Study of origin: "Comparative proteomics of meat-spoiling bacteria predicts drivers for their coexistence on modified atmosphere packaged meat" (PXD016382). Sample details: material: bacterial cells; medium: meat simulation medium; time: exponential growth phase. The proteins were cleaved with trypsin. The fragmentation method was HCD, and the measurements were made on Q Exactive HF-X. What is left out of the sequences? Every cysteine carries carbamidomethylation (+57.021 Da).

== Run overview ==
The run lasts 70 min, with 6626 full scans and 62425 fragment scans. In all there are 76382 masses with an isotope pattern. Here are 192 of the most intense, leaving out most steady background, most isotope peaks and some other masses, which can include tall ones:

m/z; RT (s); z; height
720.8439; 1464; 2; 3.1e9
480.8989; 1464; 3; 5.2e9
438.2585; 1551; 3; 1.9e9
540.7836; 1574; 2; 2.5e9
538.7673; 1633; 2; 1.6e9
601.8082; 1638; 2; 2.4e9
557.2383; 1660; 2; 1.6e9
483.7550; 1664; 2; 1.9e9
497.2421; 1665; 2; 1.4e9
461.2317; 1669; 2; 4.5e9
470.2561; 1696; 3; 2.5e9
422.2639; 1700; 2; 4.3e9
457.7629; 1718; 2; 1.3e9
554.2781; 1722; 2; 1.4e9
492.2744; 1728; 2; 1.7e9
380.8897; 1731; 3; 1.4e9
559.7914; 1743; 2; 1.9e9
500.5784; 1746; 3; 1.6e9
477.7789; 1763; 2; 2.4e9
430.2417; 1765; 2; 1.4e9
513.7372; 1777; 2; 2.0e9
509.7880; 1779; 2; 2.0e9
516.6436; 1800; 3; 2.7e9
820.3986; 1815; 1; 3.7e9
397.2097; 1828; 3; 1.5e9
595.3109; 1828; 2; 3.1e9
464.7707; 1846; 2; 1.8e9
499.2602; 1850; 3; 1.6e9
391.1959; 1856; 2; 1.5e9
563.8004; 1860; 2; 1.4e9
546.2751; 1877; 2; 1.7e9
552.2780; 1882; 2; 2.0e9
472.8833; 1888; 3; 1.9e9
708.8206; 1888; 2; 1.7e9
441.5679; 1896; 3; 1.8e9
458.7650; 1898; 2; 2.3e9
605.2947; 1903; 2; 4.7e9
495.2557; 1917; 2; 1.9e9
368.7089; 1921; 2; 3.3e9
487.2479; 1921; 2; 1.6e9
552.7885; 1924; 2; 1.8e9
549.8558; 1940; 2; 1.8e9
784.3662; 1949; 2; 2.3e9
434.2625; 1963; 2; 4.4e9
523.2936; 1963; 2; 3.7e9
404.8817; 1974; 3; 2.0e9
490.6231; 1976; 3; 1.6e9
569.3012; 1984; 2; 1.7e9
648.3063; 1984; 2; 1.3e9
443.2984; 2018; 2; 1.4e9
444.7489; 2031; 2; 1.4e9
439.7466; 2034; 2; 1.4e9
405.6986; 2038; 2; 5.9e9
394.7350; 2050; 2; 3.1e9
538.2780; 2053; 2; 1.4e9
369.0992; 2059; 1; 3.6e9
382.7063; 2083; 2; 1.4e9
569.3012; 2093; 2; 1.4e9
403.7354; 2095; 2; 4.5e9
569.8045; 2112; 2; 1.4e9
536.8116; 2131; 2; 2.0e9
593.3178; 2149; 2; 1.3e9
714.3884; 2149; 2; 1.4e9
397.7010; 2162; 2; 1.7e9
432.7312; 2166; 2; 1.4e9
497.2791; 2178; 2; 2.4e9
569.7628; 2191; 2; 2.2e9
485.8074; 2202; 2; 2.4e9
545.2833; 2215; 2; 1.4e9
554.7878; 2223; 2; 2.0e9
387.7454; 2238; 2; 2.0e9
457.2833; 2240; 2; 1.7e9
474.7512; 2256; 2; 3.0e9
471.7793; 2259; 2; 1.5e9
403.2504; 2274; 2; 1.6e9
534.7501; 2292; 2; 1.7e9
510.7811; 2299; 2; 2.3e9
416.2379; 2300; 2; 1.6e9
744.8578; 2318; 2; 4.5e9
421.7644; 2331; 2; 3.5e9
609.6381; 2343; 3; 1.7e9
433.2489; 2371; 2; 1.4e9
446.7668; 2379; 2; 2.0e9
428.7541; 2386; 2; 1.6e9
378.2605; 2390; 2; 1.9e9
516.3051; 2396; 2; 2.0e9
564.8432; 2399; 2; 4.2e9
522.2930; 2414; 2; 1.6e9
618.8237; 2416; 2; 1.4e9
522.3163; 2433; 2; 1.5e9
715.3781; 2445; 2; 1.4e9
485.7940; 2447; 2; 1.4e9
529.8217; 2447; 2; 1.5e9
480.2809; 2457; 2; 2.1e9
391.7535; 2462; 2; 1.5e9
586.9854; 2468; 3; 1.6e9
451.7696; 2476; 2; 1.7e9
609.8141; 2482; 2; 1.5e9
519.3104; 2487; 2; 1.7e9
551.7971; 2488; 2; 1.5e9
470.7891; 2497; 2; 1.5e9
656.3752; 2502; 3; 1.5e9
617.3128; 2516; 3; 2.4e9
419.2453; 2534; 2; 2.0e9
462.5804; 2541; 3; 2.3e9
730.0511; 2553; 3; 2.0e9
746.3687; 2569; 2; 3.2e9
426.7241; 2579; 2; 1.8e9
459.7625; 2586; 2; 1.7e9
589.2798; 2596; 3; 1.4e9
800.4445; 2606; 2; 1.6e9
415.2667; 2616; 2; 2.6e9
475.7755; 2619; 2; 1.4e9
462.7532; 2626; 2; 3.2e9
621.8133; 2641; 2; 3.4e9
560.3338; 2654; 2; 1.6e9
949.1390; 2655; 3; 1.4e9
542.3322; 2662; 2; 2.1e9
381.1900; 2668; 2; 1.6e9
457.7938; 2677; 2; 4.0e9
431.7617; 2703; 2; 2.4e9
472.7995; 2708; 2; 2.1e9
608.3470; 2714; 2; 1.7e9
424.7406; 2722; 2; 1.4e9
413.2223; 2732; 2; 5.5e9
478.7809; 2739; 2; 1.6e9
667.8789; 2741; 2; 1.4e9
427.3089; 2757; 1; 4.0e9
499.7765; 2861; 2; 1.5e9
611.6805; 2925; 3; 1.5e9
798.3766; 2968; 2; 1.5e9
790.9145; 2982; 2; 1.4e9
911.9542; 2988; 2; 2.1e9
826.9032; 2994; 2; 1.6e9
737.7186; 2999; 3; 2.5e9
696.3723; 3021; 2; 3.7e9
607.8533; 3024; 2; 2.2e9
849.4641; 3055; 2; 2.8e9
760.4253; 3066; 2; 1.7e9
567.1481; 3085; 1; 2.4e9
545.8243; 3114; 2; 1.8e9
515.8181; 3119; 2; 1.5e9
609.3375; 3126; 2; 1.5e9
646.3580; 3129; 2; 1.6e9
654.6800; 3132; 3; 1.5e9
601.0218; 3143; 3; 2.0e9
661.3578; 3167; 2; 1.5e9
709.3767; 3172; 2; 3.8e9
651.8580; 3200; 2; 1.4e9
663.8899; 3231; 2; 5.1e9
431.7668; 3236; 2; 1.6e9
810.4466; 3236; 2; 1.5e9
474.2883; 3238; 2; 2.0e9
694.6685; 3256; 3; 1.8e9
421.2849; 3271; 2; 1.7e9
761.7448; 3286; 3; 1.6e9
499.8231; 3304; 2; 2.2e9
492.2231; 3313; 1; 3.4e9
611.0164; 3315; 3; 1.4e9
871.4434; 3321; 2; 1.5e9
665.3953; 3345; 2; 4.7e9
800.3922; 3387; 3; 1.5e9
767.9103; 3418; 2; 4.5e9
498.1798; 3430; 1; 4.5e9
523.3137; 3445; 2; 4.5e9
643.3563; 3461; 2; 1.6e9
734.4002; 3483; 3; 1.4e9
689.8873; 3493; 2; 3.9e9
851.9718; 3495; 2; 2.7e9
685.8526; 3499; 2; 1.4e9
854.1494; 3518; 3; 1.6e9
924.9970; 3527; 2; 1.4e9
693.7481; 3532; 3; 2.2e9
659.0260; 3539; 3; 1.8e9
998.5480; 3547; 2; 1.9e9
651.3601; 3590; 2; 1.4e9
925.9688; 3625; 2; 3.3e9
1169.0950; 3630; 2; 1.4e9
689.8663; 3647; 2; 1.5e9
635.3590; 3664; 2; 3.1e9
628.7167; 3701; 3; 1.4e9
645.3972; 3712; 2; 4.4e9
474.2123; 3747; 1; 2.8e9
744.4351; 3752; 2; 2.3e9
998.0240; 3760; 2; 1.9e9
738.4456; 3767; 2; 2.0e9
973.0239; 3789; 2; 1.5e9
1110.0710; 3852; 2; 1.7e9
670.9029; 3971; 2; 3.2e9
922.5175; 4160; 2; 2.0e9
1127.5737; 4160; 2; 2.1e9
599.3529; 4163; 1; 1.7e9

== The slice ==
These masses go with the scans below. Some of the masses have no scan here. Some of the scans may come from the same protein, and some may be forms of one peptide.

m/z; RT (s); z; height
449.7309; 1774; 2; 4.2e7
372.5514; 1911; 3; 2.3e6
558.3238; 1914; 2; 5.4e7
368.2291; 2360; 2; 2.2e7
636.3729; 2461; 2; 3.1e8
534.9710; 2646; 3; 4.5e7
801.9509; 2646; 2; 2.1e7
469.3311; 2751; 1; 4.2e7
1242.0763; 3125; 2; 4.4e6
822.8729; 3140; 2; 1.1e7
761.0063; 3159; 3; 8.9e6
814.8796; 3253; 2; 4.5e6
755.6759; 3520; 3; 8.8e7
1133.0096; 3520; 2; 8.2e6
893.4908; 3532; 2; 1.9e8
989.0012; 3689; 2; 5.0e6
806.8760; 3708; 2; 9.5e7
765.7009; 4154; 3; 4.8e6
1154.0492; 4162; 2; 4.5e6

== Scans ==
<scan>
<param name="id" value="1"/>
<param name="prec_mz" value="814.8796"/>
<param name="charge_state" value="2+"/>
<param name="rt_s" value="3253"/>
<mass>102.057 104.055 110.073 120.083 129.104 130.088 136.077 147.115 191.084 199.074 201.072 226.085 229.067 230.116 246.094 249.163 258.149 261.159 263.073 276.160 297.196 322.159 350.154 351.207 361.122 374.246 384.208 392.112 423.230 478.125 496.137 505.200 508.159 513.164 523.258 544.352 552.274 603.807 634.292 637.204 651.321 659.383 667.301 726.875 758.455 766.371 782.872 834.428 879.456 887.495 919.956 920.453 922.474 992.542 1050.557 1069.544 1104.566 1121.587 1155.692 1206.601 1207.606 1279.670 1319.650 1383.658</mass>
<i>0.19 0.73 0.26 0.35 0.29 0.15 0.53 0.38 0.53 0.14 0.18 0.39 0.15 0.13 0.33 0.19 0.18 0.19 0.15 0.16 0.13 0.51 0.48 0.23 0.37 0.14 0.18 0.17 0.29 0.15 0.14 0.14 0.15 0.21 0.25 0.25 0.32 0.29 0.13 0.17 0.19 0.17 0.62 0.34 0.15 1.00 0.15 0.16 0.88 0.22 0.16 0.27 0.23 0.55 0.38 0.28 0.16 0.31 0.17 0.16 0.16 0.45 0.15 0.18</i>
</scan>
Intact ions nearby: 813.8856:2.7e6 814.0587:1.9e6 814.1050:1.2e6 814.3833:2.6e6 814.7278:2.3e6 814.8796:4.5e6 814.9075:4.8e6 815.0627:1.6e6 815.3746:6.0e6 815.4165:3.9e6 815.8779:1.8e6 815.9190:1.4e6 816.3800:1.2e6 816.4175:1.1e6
Matched peaks: 147.115 -> y1; 276.160 -> y2; 423.230 -> y3; 552.274 -> y4; 667.301 -> y5; 766.371 -> y6; 879.456 -> y7; 992.542 -> y8; 1121.587 -> y9; 1383.658 -> y11; 246.094 -> b2; 361.122 -> b3; 508.159 -> b4; 637.204 -> b5; 129.104 -> y1-H2O; 130.088 -> y1-NH3; 258.149 -> y2-H2O; 1104.566 -> y9-NH3; 1319.650 -> y11-CH4SO; 229.067 -> b2-NH3; 782.872 -> prec-CH4SO++; 263.073 -> int(DM(ox)); 505.200 -> int(DM(ox)EL); 102.057 -> immonium E; 104.055 -> immonium M; 120.083 -> immonium F
Top candidate: MNDM(ox)ELIVDEFEK, probability 0.90

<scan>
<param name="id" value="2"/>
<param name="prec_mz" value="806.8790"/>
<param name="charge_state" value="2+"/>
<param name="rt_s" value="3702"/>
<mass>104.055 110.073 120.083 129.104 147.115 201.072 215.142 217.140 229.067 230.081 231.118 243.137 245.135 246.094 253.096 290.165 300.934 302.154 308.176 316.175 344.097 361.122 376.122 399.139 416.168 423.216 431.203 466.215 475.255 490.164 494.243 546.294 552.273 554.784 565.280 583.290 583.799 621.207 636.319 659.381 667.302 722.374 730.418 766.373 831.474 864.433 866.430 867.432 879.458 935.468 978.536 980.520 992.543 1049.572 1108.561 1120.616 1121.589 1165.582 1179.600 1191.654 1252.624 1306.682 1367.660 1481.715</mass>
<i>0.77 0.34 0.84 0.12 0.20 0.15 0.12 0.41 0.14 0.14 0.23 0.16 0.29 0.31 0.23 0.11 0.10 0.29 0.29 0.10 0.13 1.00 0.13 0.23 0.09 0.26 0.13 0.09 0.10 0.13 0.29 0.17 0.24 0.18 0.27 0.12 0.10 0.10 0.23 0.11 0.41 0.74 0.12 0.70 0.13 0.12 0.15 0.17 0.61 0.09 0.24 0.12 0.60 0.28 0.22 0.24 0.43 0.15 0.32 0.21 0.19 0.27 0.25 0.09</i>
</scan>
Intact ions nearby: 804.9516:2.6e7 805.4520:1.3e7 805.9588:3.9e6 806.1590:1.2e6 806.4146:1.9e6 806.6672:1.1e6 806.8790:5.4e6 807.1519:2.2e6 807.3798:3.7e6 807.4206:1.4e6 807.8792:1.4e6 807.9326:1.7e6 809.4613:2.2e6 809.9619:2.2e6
Compared with scan 1, this peptide measures about 16.00 Da lighter. Shared peaks include that scan's b3, y1, y4, y5, y6, y7, y8 and y9. Shifted by that mass: that scan's b5 to 621.207, y11 to 1367.660.
Matched peaks: 147.115 -> y1; 552.273 -> y4; 667.302 -> y5; 766.373 -> y6; 879.458 -> y7; 992.543 -> y8; 1121.589 -> y9; 1252.624 -> y10; 1367.660 -> y11; 1481.715 -> y12; 246.094 -> b2; 361.122 -> b3; 621.207 -> b5; 129.104 -> y1-H2O; 229.067 -> b2-NH3; 344.097 -> b3-NH3; 215.142 -> int(EL-CO); 230.081 -> int(ND); 243.137 -> int(EL); 376.122 -> int(DME); 490.164 -> int(NDME); 104.055 -> immonium M; 120.083 -> immonium F
Top candidate: MNDMELIVDEFEK, probability 0.99

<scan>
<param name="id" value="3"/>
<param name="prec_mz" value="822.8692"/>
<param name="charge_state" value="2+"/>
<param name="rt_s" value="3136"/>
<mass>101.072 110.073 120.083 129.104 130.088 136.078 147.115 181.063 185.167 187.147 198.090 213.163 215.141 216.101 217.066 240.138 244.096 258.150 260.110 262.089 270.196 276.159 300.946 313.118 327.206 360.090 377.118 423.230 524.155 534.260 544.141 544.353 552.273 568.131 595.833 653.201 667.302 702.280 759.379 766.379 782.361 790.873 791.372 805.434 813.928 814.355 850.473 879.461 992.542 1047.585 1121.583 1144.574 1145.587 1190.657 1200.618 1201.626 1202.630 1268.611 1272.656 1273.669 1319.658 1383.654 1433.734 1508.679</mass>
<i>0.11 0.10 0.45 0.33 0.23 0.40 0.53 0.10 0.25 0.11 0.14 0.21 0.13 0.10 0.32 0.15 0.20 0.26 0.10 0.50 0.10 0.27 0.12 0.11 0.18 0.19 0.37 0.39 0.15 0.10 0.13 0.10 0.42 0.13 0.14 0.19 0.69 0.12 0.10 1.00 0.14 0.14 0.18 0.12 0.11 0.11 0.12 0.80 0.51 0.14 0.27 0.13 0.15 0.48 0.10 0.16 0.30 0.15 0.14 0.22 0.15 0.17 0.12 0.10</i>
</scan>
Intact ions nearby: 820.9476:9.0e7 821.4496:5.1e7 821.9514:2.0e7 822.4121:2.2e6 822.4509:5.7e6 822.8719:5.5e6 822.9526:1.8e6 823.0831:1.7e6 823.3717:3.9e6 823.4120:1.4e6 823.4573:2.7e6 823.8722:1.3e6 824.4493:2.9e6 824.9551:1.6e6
Compared with scan 1, this peptide measures about 15.98 Da heavier. Recurring here: that scan's y3, y4, y5, y6, y7, y8, y9 and y11.
Matched peaks: 147.115 -> y1; 276.159 -> y2; 423.230 -> y3; 552.273 -> y4; 667.302 -> y5; 766.379 -> y6; 879.461 -> y7; 992.542 -> y8; 1121.583 -> y9; 1383.654 -> y11; 262.089 -> b2; 377.118 -> b3; 524.155 -> b4; 653.201 -> b5; 129.104 -> y1-H2O; 130.088 -> y1-NH3; 258.150 -> y2-H2O; 534.260 -> y4-H2O; 1319.658 -> y11-CH4SO; 198.090 -> b2-CH4SO; 313.118 -> b3-CH4SO; 360.090 -> b3-NH3; 790.873 -> prec-CH4SO++; 814.355 -> prec-NH3++; 185.167 -> int(IV-CO); 213.163 -> int(IV); 120.083 -> immonium F; 791.372 -> prec-CH4SO++ iso1
Top candidate: M(ox)NDM(ox)ELIVDEFEK, probability 0.99

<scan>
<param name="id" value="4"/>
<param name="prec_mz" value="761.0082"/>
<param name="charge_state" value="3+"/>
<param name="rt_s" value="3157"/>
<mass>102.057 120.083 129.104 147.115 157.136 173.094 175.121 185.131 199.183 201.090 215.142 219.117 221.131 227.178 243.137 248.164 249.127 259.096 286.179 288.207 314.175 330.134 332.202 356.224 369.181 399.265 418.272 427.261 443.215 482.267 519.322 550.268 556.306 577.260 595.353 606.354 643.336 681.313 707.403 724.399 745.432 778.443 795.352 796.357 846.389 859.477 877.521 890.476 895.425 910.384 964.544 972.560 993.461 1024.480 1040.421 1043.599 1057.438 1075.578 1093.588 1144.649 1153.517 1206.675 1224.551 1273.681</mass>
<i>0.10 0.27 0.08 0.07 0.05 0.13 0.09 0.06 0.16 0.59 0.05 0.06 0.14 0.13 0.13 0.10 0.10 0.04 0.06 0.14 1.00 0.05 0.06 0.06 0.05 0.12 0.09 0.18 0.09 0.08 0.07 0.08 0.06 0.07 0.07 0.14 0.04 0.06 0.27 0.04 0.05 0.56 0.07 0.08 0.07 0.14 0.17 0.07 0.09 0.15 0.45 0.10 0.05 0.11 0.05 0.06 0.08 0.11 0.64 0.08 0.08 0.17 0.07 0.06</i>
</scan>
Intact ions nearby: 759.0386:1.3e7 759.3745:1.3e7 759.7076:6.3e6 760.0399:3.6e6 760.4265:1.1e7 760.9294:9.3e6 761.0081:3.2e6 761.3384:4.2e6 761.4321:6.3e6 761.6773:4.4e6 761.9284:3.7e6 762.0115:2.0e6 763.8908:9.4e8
Matched peaks: 175.121 -> y1; 288.207 -> y2; 550.268 -> y4; 681.313 -> y5; 795.352 -> y6; 910.384 -> y7; 185.131 -> b2; 314.175 -> b3; 443.215 -> b4; 796.357 -> b7; 895.425 -> b8; 1024.480 -> b9; 1153.517 -> b10; 577.260 -> b10++; 1224.551 -> b11; 846.389 -> y7-CH4SO; 993.461 -> y8-CH4SO; 1040.421 -> y8-NH3; 157.136 -> a2; 286.179 -> a3; 330.134 -> int(AEE); 102.057 -> immonium E; 120.083 -> immonium F
Top candidate: LAEEHDTVEEAFDNMM(ox)DIR, probability 0.90; LAEEHDTVEEAFDNM(ox)MDIR, probability 0.10
Probably mixed in: AELIESVATSTGLTK, charge 2, m/z 760.42; its peaks: 147.115 -> y1; 201.090 -> b2; 248.164 -> y2; 418.272 -> y4; 427.261 -> b4; 519.322 -> y5; 556.306 -> b5; 606.354 -> y6; 643.336 -> b6; 707.403 -> y7; 778.443 -> y8; 964.544 -> y10; 1093.588 -> y11; 1206.675 -> y12

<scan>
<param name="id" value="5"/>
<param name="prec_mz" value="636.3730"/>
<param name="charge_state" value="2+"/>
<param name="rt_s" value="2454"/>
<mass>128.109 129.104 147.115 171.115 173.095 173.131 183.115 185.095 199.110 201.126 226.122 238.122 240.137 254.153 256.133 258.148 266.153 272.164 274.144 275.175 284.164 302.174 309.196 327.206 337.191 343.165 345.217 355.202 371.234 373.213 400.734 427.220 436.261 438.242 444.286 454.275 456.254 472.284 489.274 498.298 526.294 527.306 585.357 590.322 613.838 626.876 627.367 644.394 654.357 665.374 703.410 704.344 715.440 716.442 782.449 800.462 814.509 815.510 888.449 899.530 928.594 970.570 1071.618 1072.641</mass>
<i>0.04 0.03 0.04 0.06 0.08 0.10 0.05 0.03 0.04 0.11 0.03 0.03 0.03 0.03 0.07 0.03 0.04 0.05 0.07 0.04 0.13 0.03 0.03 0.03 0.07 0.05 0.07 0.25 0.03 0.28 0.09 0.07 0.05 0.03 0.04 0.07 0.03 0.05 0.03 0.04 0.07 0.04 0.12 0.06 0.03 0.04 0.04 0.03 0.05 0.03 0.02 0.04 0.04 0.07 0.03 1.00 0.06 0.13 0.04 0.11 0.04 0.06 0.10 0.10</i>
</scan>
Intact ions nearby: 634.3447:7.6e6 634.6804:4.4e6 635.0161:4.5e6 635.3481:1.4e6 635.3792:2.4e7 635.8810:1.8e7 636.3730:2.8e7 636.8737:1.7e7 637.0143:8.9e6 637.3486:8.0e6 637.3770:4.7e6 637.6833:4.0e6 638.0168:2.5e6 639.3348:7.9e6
Matched peaks: 147.115 -> y1; 275.175 -> y2; 489.274 -> y4; 590.322 -> y5; 703.410 -> y6; 800.462 -> y7; 400.734 -> y7++; 899.530 -> y8; 970.570 -> y9; 1071.618 -> y10; 201.126 -> b2; 302.174 -> b3; 373.213 -> b4; 472.284 -> b5; 129.104 -> y1-H2O; 258.148 -> y2-NH3; 782.449 -> y7-H2O; 527.306 -> y10-H2O++; 183.115 -> b2-H2O; 284.164 -> b3-H2O; 355.202 -> b4-H2O; 454.275 -> b5-H2O; 173.131 -> a2; 345.217 -> a4; 444.286 -> a5; 627.367 -> prec-H2O++; 171.115 -> int(AV); 173.095 -> int(TA); 254.153 -> int(TAV-H2O); 272.164 -> int(TAV); 274.144 -> int(TTA); 526.294 -> int(PLTDV); 654.357 -> int(PLTDVQ)
Top candidate: VTTAVPLTDVQK, probability 0.99
Probably mixed in: TPGSIVAIRPMK, charge 2, m/z 635.38; its peaks: 199.110 -> b2; 256.133 -> b3; 343.165 -> b4; 456.254 -> b5; 715.440 -> y6; 814.509 -> y7

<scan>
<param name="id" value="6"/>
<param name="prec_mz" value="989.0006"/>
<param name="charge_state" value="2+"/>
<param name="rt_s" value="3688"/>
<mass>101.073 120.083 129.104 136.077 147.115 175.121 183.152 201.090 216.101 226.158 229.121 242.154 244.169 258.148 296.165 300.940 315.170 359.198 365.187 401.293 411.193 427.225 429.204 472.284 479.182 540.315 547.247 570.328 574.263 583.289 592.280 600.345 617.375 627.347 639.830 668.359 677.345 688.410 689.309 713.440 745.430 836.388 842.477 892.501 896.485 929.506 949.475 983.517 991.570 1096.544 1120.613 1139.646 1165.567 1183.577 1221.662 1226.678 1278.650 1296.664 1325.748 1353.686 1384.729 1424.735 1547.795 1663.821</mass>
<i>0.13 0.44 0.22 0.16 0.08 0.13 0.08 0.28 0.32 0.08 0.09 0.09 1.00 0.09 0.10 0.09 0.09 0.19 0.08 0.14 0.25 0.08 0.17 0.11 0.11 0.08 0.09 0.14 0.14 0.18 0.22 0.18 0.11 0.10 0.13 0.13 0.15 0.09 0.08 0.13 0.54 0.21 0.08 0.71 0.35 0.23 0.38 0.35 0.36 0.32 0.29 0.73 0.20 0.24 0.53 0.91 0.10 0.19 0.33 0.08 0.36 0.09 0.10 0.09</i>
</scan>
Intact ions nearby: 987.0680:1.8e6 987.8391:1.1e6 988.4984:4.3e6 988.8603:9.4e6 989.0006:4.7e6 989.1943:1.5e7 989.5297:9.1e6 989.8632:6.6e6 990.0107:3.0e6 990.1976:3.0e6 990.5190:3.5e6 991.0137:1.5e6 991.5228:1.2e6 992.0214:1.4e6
Matched peaks: -
Top candidate: unassigned

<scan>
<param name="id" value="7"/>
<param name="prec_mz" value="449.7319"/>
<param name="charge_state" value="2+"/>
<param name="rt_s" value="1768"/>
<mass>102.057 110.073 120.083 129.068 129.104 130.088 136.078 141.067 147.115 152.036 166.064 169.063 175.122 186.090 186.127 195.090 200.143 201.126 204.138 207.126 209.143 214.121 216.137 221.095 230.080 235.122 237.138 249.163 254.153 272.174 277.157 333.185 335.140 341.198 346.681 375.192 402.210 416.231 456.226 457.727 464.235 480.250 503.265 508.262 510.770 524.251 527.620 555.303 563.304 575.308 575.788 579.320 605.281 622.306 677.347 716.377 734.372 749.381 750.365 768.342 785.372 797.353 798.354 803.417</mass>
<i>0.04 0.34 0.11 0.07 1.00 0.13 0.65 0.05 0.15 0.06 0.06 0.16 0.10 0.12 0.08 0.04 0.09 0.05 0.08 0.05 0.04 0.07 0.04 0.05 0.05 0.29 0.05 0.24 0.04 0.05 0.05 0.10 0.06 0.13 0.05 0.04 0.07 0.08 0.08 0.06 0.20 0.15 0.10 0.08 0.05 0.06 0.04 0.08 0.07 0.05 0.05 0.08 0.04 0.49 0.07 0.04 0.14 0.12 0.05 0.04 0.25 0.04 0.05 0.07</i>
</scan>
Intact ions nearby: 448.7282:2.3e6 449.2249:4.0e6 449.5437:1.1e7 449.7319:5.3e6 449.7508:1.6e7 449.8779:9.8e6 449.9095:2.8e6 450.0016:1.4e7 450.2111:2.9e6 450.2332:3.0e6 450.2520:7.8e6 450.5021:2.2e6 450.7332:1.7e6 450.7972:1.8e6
Matched peaks: 175.122 -> y1; 508.262 -> y4; 622.306 -> y5; 785.372 -> y6; 277.157 -> b2; 768.342 -> y6-NH3; 605.281 -> b5-H2O; 249.163 -> a2; 136.078 -> immonium Y
Top candidate: IYNTMTR, probability 0.95
Probably mixed in: YGNVMASR, charge 2, m/z 449.22; its peaks: 221.095 -> b2; 335.140 -> b3; 464.235 -> y4; 563.304 -> y5; 677.347 -> y6; 734.372 -> y7

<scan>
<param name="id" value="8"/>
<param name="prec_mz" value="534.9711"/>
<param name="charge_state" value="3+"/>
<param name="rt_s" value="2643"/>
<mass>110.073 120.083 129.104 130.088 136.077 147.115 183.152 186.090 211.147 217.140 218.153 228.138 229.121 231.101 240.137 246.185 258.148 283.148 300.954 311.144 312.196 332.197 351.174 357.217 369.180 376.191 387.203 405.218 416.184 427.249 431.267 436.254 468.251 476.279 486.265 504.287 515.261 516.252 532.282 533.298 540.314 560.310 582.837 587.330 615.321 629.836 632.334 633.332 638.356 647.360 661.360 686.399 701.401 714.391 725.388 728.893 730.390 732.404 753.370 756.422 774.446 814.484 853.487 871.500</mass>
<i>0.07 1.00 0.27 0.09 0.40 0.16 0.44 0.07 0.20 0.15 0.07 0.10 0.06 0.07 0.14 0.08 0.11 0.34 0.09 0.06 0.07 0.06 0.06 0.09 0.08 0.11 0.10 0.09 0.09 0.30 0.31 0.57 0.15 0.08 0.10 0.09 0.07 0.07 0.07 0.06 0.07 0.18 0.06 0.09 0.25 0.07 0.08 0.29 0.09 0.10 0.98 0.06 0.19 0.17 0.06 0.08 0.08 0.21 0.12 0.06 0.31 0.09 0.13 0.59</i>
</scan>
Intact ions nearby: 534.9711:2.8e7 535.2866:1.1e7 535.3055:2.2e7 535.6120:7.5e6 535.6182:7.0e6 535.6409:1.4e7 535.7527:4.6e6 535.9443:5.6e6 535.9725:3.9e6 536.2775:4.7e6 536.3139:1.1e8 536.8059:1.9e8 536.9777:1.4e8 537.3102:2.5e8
Matched peaks: 147.115 -> y1; 246.185 -> y2; 431.267 -> y4; 560.310 -> y5; 661.360 -> y6; 774.446 -> y7; 871.500 -> y8; 436.254 -> y8++; 258.148 -> b2; 486.265 -> b4; 633.332 -> b5; 732.404 -> b6; 728.893 -> b13++; 129.104 -> y1-H2O; 130.088 -> y1-NH3; 357.217 -> y3-NH3; 853.487 -> y8-H2O; 427.249 -> y8-H2O++; 240.137 -> b2-H2O; 369.180 -> b3-H2O; 468.251 -> b4-H2O; 714.391 -> b6-H2O; 183.152 -> int(PL-CO); 186.090 -> int(GQ); 211.147 -> int(PL); 228.138 -> int(QV); 229.121 -> int(EV); 231.101 -> int(TE); 312.196 -> int(PLT); 376.191 -> int(EVF); 416.184 -> int(TEGQ); 504.287 -> int(KEVF); 120.083 -> immonium F
Top candidate: EKEVFVPLTEGQVK, probability 0.99

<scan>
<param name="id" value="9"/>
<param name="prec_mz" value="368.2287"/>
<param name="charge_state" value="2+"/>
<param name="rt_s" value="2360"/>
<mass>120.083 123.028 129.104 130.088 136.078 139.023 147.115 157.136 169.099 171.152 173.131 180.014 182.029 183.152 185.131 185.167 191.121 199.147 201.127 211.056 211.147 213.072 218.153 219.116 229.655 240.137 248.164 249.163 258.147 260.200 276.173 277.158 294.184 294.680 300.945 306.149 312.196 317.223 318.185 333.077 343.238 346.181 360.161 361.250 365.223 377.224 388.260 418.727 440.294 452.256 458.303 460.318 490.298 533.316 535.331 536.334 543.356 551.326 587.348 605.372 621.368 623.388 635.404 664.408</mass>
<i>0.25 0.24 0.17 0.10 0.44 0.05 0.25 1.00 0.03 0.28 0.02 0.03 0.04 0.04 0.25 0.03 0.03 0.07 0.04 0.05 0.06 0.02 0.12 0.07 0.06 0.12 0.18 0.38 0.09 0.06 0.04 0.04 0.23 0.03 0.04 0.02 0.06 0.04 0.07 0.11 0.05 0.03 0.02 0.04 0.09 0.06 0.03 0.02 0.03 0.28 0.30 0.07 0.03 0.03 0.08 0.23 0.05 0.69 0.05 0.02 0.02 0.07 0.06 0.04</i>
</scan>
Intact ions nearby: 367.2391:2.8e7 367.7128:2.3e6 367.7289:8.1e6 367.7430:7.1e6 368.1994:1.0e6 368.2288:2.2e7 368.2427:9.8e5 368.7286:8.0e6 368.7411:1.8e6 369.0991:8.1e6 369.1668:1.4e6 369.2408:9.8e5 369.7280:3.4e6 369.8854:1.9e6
Matched peaks: 147.115 -> y1; 218.153 -> y2; 365.223 -> y3; 452.256 -> y4; 551.326 -> y5; 185.131 -> b2; 129.104 -> y1-H2O; 130.088 -> y1-NH3; 201.127 -> y2-NH3; 533.316 -> y5-H2O; 157.136 -> a2; 191.121 -> int(FA-CO); 219.116 -> int(FA); 240.137 -> int(AVS-H2O); 258.147 -> int(AVS); 306.149 -> int(SFA); 120.083 -> immonium F
Top candidate: LAVSFAK, probability 0.60; AIVAYAK, probability 0.20; other, probability 0.20

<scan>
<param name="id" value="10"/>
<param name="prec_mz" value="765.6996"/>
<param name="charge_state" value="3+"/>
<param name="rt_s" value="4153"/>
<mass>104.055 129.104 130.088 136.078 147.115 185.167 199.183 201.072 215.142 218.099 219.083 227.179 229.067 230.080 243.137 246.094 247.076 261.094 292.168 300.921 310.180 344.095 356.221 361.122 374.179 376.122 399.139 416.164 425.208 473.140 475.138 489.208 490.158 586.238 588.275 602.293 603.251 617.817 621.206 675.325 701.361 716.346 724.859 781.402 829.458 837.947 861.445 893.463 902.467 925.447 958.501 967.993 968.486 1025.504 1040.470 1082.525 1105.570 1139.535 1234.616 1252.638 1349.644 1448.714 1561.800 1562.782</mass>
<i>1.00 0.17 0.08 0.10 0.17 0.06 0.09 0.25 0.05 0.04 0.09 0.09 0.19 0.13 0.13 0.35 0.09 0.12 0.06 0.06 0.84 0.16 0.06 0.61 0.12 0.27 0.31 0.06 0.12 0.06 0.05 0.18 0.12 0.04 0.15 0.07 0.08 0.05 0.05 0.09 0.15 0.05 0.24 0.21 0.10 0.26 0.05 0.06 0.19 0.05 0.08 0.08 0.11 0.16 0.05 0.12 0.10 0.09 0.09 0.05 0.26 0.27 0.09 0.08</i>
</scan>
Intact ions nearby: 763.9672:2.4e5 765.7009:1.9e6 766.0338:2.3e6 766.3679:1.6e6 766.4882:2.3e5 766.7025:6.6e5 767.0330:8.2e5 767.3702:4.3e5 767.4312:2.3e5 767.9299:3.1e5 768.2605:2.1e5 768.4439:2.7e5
Relative to scan 2, the neutral mass is about 682.33 Da heavier. Recurring here: that scan's b2, b3, b5 and y1. Shifted by that mass: scan 2's y4 to 1234.616 (y9 here), y5 to 1349.644 (y10 here), y6 to 1448.714 (y11 here), y7 to 1561.800 (y12 here).
Matched peaks: 147.115 -> y1; 310.180 -> y2; 425.208 -> y3; 588.275 -> y4; 701.361 -> y5; 829.458 -> y6; 958.501 -> y7; 1105.570 -> y8; 1234.616 -> y9; 617.817 -> y9++; 1349.644 -> y10; 675.325 -> y10++; 1448.714 -> y11; 724.859 -> y11++; 1561.800 -> y12; 781.402 -> y12++; 837.947 -> y13++; 902.467 -> y14++; 967.993 -> y15++; 1025.504 -> y16++; 1082.525 -> y17++; 246.094 -> b2; 361.122 -> b3; 621.206 -> b5; 129.104 -> y1-H2O; 130.088 -> y1-NH3; 292.168 -> y2-H2O; 716.346 -> y11-NH3++; 893.463 -> y14-H2O++; 229.067 -> b2-NH3; 344.095 -> b3-NH3; 475.138 -> b4-NH3; 218.099 -> a2; 199.183 -> int(LI-CO); 215.142 -> int(EL-CO); 219.083 -> int(DM-CO); 227.179 -> int(LI); 230.080 -> int(ND); 243.137 -> int(EL); 247.076 -> int(DM); 261.094 -> int(ME); 356.221 -> int(ELI); 374.179 -> int(MEL); 376.122 -> int(DME); 489.208 -> int(DMEL); 104.055 -> immonium M; 136.078 -> immonium Y; 968.486 -> y15++ iso1
Top candidate: MNDMELIVDEFEKLYDYK, probability 0.99

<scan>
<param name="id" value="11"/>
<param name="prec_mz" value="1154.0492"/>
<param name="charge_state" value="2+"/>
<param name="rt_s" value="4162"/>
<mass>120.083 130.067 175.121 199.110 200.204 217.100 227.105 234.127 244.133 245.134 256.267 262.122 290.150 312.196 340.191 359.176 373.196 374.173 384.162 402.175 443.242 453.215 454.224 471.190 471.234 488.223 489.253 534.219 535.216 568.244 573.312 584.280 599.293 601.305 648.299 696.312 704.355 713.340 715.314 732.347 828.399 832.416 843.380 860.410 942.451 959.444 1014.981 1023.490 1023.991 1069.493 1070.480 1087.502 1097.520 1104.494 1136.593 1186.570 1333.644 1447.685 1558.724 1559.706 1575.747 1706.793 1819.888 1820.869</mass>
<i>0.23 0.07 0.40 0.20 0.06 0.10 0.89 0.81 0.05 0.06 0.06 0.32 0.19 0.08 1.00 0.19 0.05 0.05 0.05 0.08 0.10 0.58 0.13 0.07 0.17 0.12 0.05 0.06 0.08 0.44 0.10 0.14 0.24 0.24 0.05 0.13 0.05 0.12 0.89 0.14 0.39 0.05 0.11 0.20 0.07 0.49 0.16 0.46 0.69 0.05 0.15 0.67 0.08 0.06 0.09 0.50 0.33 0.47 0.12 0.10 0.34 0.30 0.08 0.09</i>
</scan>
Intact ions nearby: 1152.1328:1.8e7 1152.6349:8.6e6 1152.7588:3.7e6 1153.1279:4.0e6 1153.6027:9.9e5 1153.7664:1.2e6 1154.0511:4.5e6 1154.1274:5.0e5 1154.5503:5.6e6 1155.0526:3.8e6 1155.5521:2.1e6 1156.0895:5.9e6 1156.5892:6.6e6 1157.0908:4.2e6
Matched peaks: 175.121 -> y1; 290.150 -> y2; 453.215 -> y3; 568.244 -> y4; 715.314 -> y5; 828.399 -> y6; 959.444 -> y7; 1087.502 -> y8; 1186.570 -> y9; 1333.644 -> y10; 1447.685 -> y11; 1575.747 -> y12; 1706.793 -> y13; 1819.888 -> y14; 1023.490 -> y16++; 262.122 -> b2; 359.176 -> b3; 488.223 -> b4; 601.305 -> b5; 732.347 -> b6; 860.410 -> b7; 1069.493 -> y8-H2O; 1070.480 -> y8-NH3; 1558.724 -> y12-NH3; 1014.981 -> y16-NH3++; 471.190 -> b4-NH3; 584.280 -> b5-NH3; 843.380 -> b7-NH3; 1104.494 -> b9-NH3; 234.127 -> a2; 573.312 -> a5; 704.355 -> a6; 832.416 -> a7; 199.110 -> int(PE-CO); 227.105 -> int(PE); 245.134 -> int(LM); 340.191 -> int(PEL); 373.196 -> int(LMQ); 374.173 -> int(FPE); 471.234 -> int(PELM); 489.253 -> int(QNFV); 599.293 -> int(PELMQ); 713.340 -> int(PELMQN); 120.083 -> immonium F; 1023.991 -> y16++ iso1
Top candidate: NFPELMQNFVQMIFDYDR, probability 0.99

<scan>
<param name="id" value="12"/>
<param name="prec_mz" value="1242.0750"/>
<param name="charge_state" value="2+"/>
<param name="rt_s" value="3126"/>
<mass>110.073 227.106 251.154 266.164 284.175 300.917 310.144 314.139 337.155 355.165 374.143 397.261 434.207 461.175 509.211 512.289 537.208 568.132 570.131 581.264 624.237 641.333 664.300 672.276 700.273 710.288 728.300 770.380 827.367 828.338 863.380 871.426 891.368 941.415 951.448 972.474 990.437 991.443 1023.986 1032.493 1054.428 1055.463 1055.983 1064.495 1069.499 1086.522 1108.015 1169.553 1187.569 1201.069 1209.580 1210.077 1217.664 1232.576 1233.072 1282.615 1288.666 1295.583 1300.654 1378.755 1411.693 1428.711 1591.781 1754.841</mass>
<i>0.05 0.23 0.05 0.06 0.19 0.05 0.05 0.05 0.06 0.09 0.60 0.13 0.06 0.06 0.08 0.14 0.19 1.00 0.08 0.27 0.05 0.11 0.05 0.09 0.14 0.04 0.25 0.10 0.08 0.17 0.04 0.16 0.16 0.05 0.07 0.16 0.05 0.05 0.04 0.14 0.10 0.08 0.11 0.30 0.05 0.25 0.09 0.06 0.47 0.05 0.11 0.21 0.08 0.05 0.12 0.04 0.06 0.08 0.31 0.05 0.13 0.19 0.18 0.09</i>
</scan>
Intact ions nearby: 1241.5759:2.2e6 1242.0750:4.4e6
Matched peaks: -
Top candidate: not identified

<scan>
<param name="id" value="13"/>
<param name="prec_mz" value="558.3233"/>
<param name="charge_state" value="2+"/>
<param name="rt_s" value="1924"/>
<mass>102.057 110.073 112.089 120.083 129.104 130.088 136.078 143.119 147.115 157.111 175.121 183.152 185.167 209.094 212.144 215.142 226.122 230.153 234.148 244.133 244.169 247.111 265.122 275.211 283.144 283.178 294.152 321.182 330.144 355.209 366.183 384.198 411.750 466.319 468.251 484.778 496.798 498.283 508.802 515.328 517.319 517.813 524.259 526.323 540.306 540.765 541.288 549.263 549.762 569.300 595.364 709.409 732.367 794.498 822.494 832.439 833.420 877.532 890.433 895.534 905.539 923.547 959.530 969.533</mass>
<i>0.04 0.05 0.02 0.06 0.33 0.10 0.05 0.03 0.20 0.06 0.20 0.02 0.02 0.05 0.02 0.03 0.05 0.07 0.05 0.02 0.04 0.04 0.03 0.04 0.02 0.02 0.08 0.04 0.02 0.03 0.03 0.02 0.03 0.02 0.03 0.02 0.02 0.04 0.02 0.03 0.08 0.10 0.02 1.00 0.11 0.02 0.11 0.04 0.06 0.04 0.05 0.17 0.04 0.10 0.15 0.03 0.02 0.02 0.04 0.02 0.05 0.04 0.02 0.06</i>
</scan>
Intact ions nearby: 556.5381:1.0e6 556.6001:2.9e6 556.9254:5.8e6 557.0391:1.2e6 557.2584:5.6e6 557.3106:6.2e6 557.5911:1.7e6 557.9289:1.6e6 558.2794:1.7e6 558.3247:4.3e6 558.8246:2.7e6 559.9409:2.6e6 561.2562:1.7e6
Matched peaks: 147.115 -> y1; 294.152 -> y2; 959.530 -> y8; 466.319 -> b4; 595.364 -> b5; 709.409 -> b6; 355.209 -> b6++; 822.494 -> b7; 411.750 -> b7++; 969.533 -> b8; 129.104 -> y1-H2O; 130.088 -> y1-NH3; 230.153 -> y2-CH4SO; 732.367 -> y6-NH3; 895.534 -> y8-CH4SO; 794.498 -> a7; 526.323 -> prec-CH4SO++; 102.057 -> immonium E; 112.089 -> immonium R-NH3
Top candidate: RPIVENLM(ox)K, probability 0.99

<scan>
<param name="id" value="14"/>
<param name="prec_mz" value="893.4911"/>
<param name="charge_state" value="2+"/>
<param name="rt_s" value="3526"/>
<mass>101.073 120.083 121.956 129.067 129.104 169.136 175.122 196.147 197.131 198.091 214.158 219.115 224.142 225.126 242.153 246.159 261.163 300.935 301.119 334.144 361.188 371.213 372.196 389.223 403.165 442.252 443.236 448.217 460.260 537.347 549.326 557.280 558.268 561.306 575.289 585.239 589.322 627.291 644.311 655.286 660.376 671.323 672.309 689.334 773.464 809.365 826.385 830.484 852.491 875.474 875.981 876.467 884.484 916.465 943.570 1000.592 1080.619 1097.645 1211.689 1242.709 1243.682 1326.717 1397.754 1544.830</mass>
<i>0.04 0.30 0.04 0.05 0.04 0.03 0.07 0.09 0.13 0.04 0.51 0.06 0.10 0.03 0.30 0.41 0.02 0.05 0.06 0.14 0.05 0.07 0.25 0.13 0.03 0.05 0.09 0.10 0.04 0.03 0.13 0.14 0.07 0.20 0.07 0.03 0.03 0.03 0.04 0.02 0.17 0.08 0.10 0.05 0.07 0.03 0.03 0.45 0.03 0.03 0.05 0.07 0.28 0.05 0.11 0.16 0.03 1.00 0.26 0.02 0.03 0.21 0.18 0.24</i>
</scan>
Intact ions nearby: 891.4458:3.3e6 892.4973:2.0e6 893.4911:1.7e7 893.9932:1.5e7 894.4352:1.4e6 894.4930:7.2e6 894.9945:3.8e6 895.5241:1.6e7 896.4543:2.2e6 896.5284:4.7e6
Matched peaks: 175.122 -> y1; 246.159 -> y2; 361.188 -> y3; 448.217 -> y4; 561.306 -> y5; 660.376 -> y6; 773.464 -> y7; 830.484 -> y8; 943.570 -> y9; 1000.592 -> y10; 1097.645 -> y11; 549.326 -> y11++; 1211.689 -> y12; 1326.717 -> y13; 1397.754 -> y14; 1544.830 -> y15; 242.153 -> b2; 389.223 -> b3; 460.260 -> b4; 575.289 -> b5; 689.334 -> b6; 1080.619 -> y11-NH3; 224.142 -> b2-H2O; 225.126 -> b2-NH3; 371.213 -> b3-H2O; 372.196 -> b3-NH3; 442.252 -> b4-H2O; 443.236 -> b4-NH3; 557.280 -> b5-H2O; 558.268 -> b5-NH3; 671.323 -> b6-H2O; 672.309 -> b6-NH3; 826.385 -> b8-NH3; 101.073 -> a1; 214.158 -> a2; 884.484 -> prec-H2O++; 219.115 -> int(FA); 261.163 -> int(IF); 301.119 -> int(ADN); 334.144 -> int(FAD); 537.347 -> int(PGLGLV); 120.083 -> immonium F
Top candidate: QIFADNPGLGLVLSDAR, probability 0.99

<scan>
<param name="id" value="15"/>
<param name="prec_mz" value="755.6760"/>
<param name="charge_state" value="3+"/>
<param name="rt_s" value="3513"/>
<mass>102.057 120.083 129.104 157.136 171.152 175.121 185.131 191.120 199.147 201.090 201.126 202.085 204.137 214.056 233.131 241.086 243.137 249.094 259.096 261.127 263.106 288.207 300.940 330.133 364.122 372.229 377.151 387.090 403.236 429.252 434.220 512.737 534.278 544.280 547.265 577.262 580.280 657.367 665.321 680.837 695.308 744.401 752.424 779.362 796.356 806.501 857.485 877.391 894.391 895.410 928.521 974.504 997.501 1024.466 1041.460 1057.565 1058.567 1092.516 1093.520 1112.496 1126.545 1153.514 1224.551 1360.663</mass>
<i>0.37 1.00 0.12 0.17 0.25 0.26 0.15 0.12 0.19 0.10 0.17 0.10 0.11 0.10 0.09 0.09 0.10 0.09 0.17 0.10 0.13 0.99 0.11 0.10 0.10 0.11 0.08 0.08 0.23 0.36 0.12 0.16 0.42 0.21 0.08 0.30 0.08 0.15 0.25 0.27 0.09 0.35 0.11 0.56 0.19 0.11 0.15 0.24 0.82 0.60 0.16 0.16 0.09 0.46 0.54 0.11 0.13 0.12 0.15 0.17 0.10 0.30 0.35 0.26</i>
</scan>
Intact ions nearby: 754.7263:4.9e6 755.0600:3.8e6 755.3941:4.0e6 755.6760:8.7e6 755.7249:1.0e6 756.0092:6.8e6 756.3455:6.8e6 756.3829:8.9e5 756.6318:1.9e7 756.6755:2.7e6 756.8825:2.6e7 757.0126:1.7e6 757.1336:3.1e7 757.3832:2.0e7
Compared with scan 4, the neutral mass is about 16.00 Da lighter. Shared peaks include that scan's b2, b7, b9, b10, b10++, b11, y1 and y2. Shifted by that mass: scan 4's y4 to 534.278, y5 to 665.321, y6 to 779.362, y7 to 894.391.
Matched peaks: 175.121 -> y1; 288.207 -> y2; 403.236 -> y3; 534.278 -> y4; 665.321 -> y5; 779.362 -> y6; 894.391 -> y7; 1041.460 -> y8; 1112.496 -> y9; 185.131 -> b2; 580.280 -> b5; 695.308 -> b6; 796.356 -> b7; 1024.466 -> b9; 512.737 -> b9++; 1153.514 -> b10; 577.262 -> b10++; 1224.551 -> b11; 157.136 -> a2; 201.090 -> int(AE); 201.126 -> int(TV); 241.086 -> int(EE-H2O); 259.096 -> int(EE); 263.106 -> int(FD); 330.133 -> int(AEE); 377.151 -> int(FDN); 102.057 -> immonium E; 120.083 -> immonium F
Top candidate: LAEEHDTVEEAFDNMMDIR, probability 0.99
Probably mixed in: TM(ox)DIGGDKELPYLTLPHEMNPFLGYR, charge 4, m/z 756.63; its peaks: 249.094 -> b2; 364.122 -> b3; 997.501 -> y8; 1126.545 -> y9; 1360.663 -> y11

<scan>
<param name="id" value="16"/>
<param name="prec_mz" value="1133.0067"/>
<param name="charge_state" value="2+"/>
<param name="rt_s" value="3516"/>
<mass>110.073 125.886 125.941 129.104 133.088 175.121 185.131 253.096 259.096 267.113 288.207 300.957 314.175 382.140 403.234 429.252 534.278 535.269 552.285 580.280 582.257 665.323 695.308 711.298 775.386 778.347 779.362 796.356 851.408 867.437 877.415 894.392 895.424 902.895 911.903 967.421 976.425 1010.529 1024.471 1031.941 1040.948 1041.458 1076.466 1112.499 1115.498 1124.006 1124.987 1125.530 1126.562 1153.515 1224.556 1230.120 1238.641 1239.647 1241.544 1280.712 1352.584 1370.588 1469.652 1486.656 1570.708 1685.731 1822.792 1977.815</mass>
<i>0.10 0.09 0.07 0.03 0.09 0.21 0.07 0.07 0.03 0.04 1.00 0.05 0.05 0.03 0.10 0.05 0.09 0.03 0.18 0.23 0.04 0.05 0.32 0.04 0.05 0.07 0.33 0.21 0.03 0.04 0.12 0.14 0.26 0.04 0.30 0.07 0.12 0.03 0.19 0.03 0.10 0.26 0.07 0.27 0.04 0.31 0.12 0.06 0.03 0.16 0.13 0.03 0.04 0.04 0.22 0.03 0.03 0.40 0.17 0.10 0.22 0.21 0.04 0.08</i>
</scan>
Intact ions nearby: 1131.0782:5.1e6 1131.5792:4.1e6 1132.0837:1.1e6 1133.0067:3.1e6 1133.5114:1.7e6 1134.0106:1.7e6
Same neutral mass as scan 15, in a different charge state and at about the same time. Shared peaks include scan 15's y2, y3, y4, y5, y6, y7, y8 and y9.
Matched peaks: 175.121 -> y1; 288.207 -> y2; 403.234 -> y3; 534.278 -> y4; 665.323 -> y5; 779.362 -> y6; 894.392 -> y7; 1041.458 -> y8; 1112.499 -> y9; 1241.544 -> y10; 1370.588 -> y11; 1469.652 -> y12; 1570.708 -> y13; 1685.731 -> y14; 1822.792 -> y15; 911.903 -> y15++; 976.425 -> y16++; 1040.948 -> y17++; 1076.466 -> y18++; 185.131 -> b2; 314.175 -> b3; 580.280 -> b5; 695.308 -> b6; 796.356 -> b7; 895.424 -> b8; 1024.471 -> b9; 1153.515 -> b10; 1224.556 -> b11; 1486.656 -> b13; 1977.815 -> b17; 1352.584 -> y11-H2O; 902.895 -> y15-H2O++; 967.421 -> y16-H2O++; 1031.941 -> y17-H2O++; 778.347 -> b7-H2O; 877.415 -> b8-H2O; 552.285 -> a5; 867.437 -> a8; 1124.006 -> prec-H2O++; 253.096 -> int(HD); 259.096 -> int(EE); 267.113 -> int(EH); 382.140 -> int(EHD); 110.073 -> immonium H
Top candidate: LAEEHDTVEEAFDNMMDIR, probability 0.99

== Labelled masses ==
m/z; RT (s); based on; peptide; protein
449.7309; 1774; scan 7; IYNTMTR; cysS
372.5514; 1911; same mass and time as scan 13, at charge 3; RPIVENLM(ox)K; atpH
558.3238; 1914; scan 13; RPIVENLM(ox)K; atpH
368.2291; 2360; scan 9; LAVSFAK (uncertain); atpH, if the peptide is right
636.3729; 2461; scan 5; VTTAVPLTDVQK; atpH
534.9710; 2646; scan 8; EKEVFVPLTEGQVK; cysS
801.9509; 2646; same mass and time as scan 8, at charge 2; EKEVFVPLTEGQVK; cysS
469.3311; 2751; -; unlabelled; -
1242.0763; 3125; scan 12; unlabelled; -
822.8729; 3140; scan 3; M(ox)NDM(ox)ELIVDEFEK; atpH
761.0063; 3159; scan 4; LAEEHDTVEEAFDNMM(ox)DIR (site uncertain); atpH
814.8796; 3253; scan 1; MNDM(ox)ELIVDEFEK; atpH
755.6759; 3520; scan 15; LAEEHDTVEEAFDNMMDIR; atpH
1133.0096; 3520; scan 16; LAEEHDTVEEAFDNMMDIR; atpH
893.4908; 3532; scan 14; QIFADNPGLGLVLSDAR; atpH
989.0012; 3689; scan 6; unlabelled; -
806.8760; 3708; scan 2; MNDMELIVDEFEK; atpH
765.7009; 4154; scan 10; MNDMELIVDEFEKLYDYK; atpH
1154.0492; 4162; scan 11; NFPELMQNFVQMIFDYDR; atpH

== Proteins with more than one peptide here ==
- Scans 1, 2, 3, 4, 5, 10, 11, 13, 14, 15 and 16: 7 peptides of ATP synthase subunit delta (atpH, A0AAW9K4M0). These scans cover residues 19-54, 61-105 and 113-124 of its 180 residues. Scan 9 may belong here too.
- Scans 7 and 8: 2 peptides of Cysteine--tRNA ligase (cysS, A0AAW9JV84). These scans cover residues 4-24 of its 469 residues.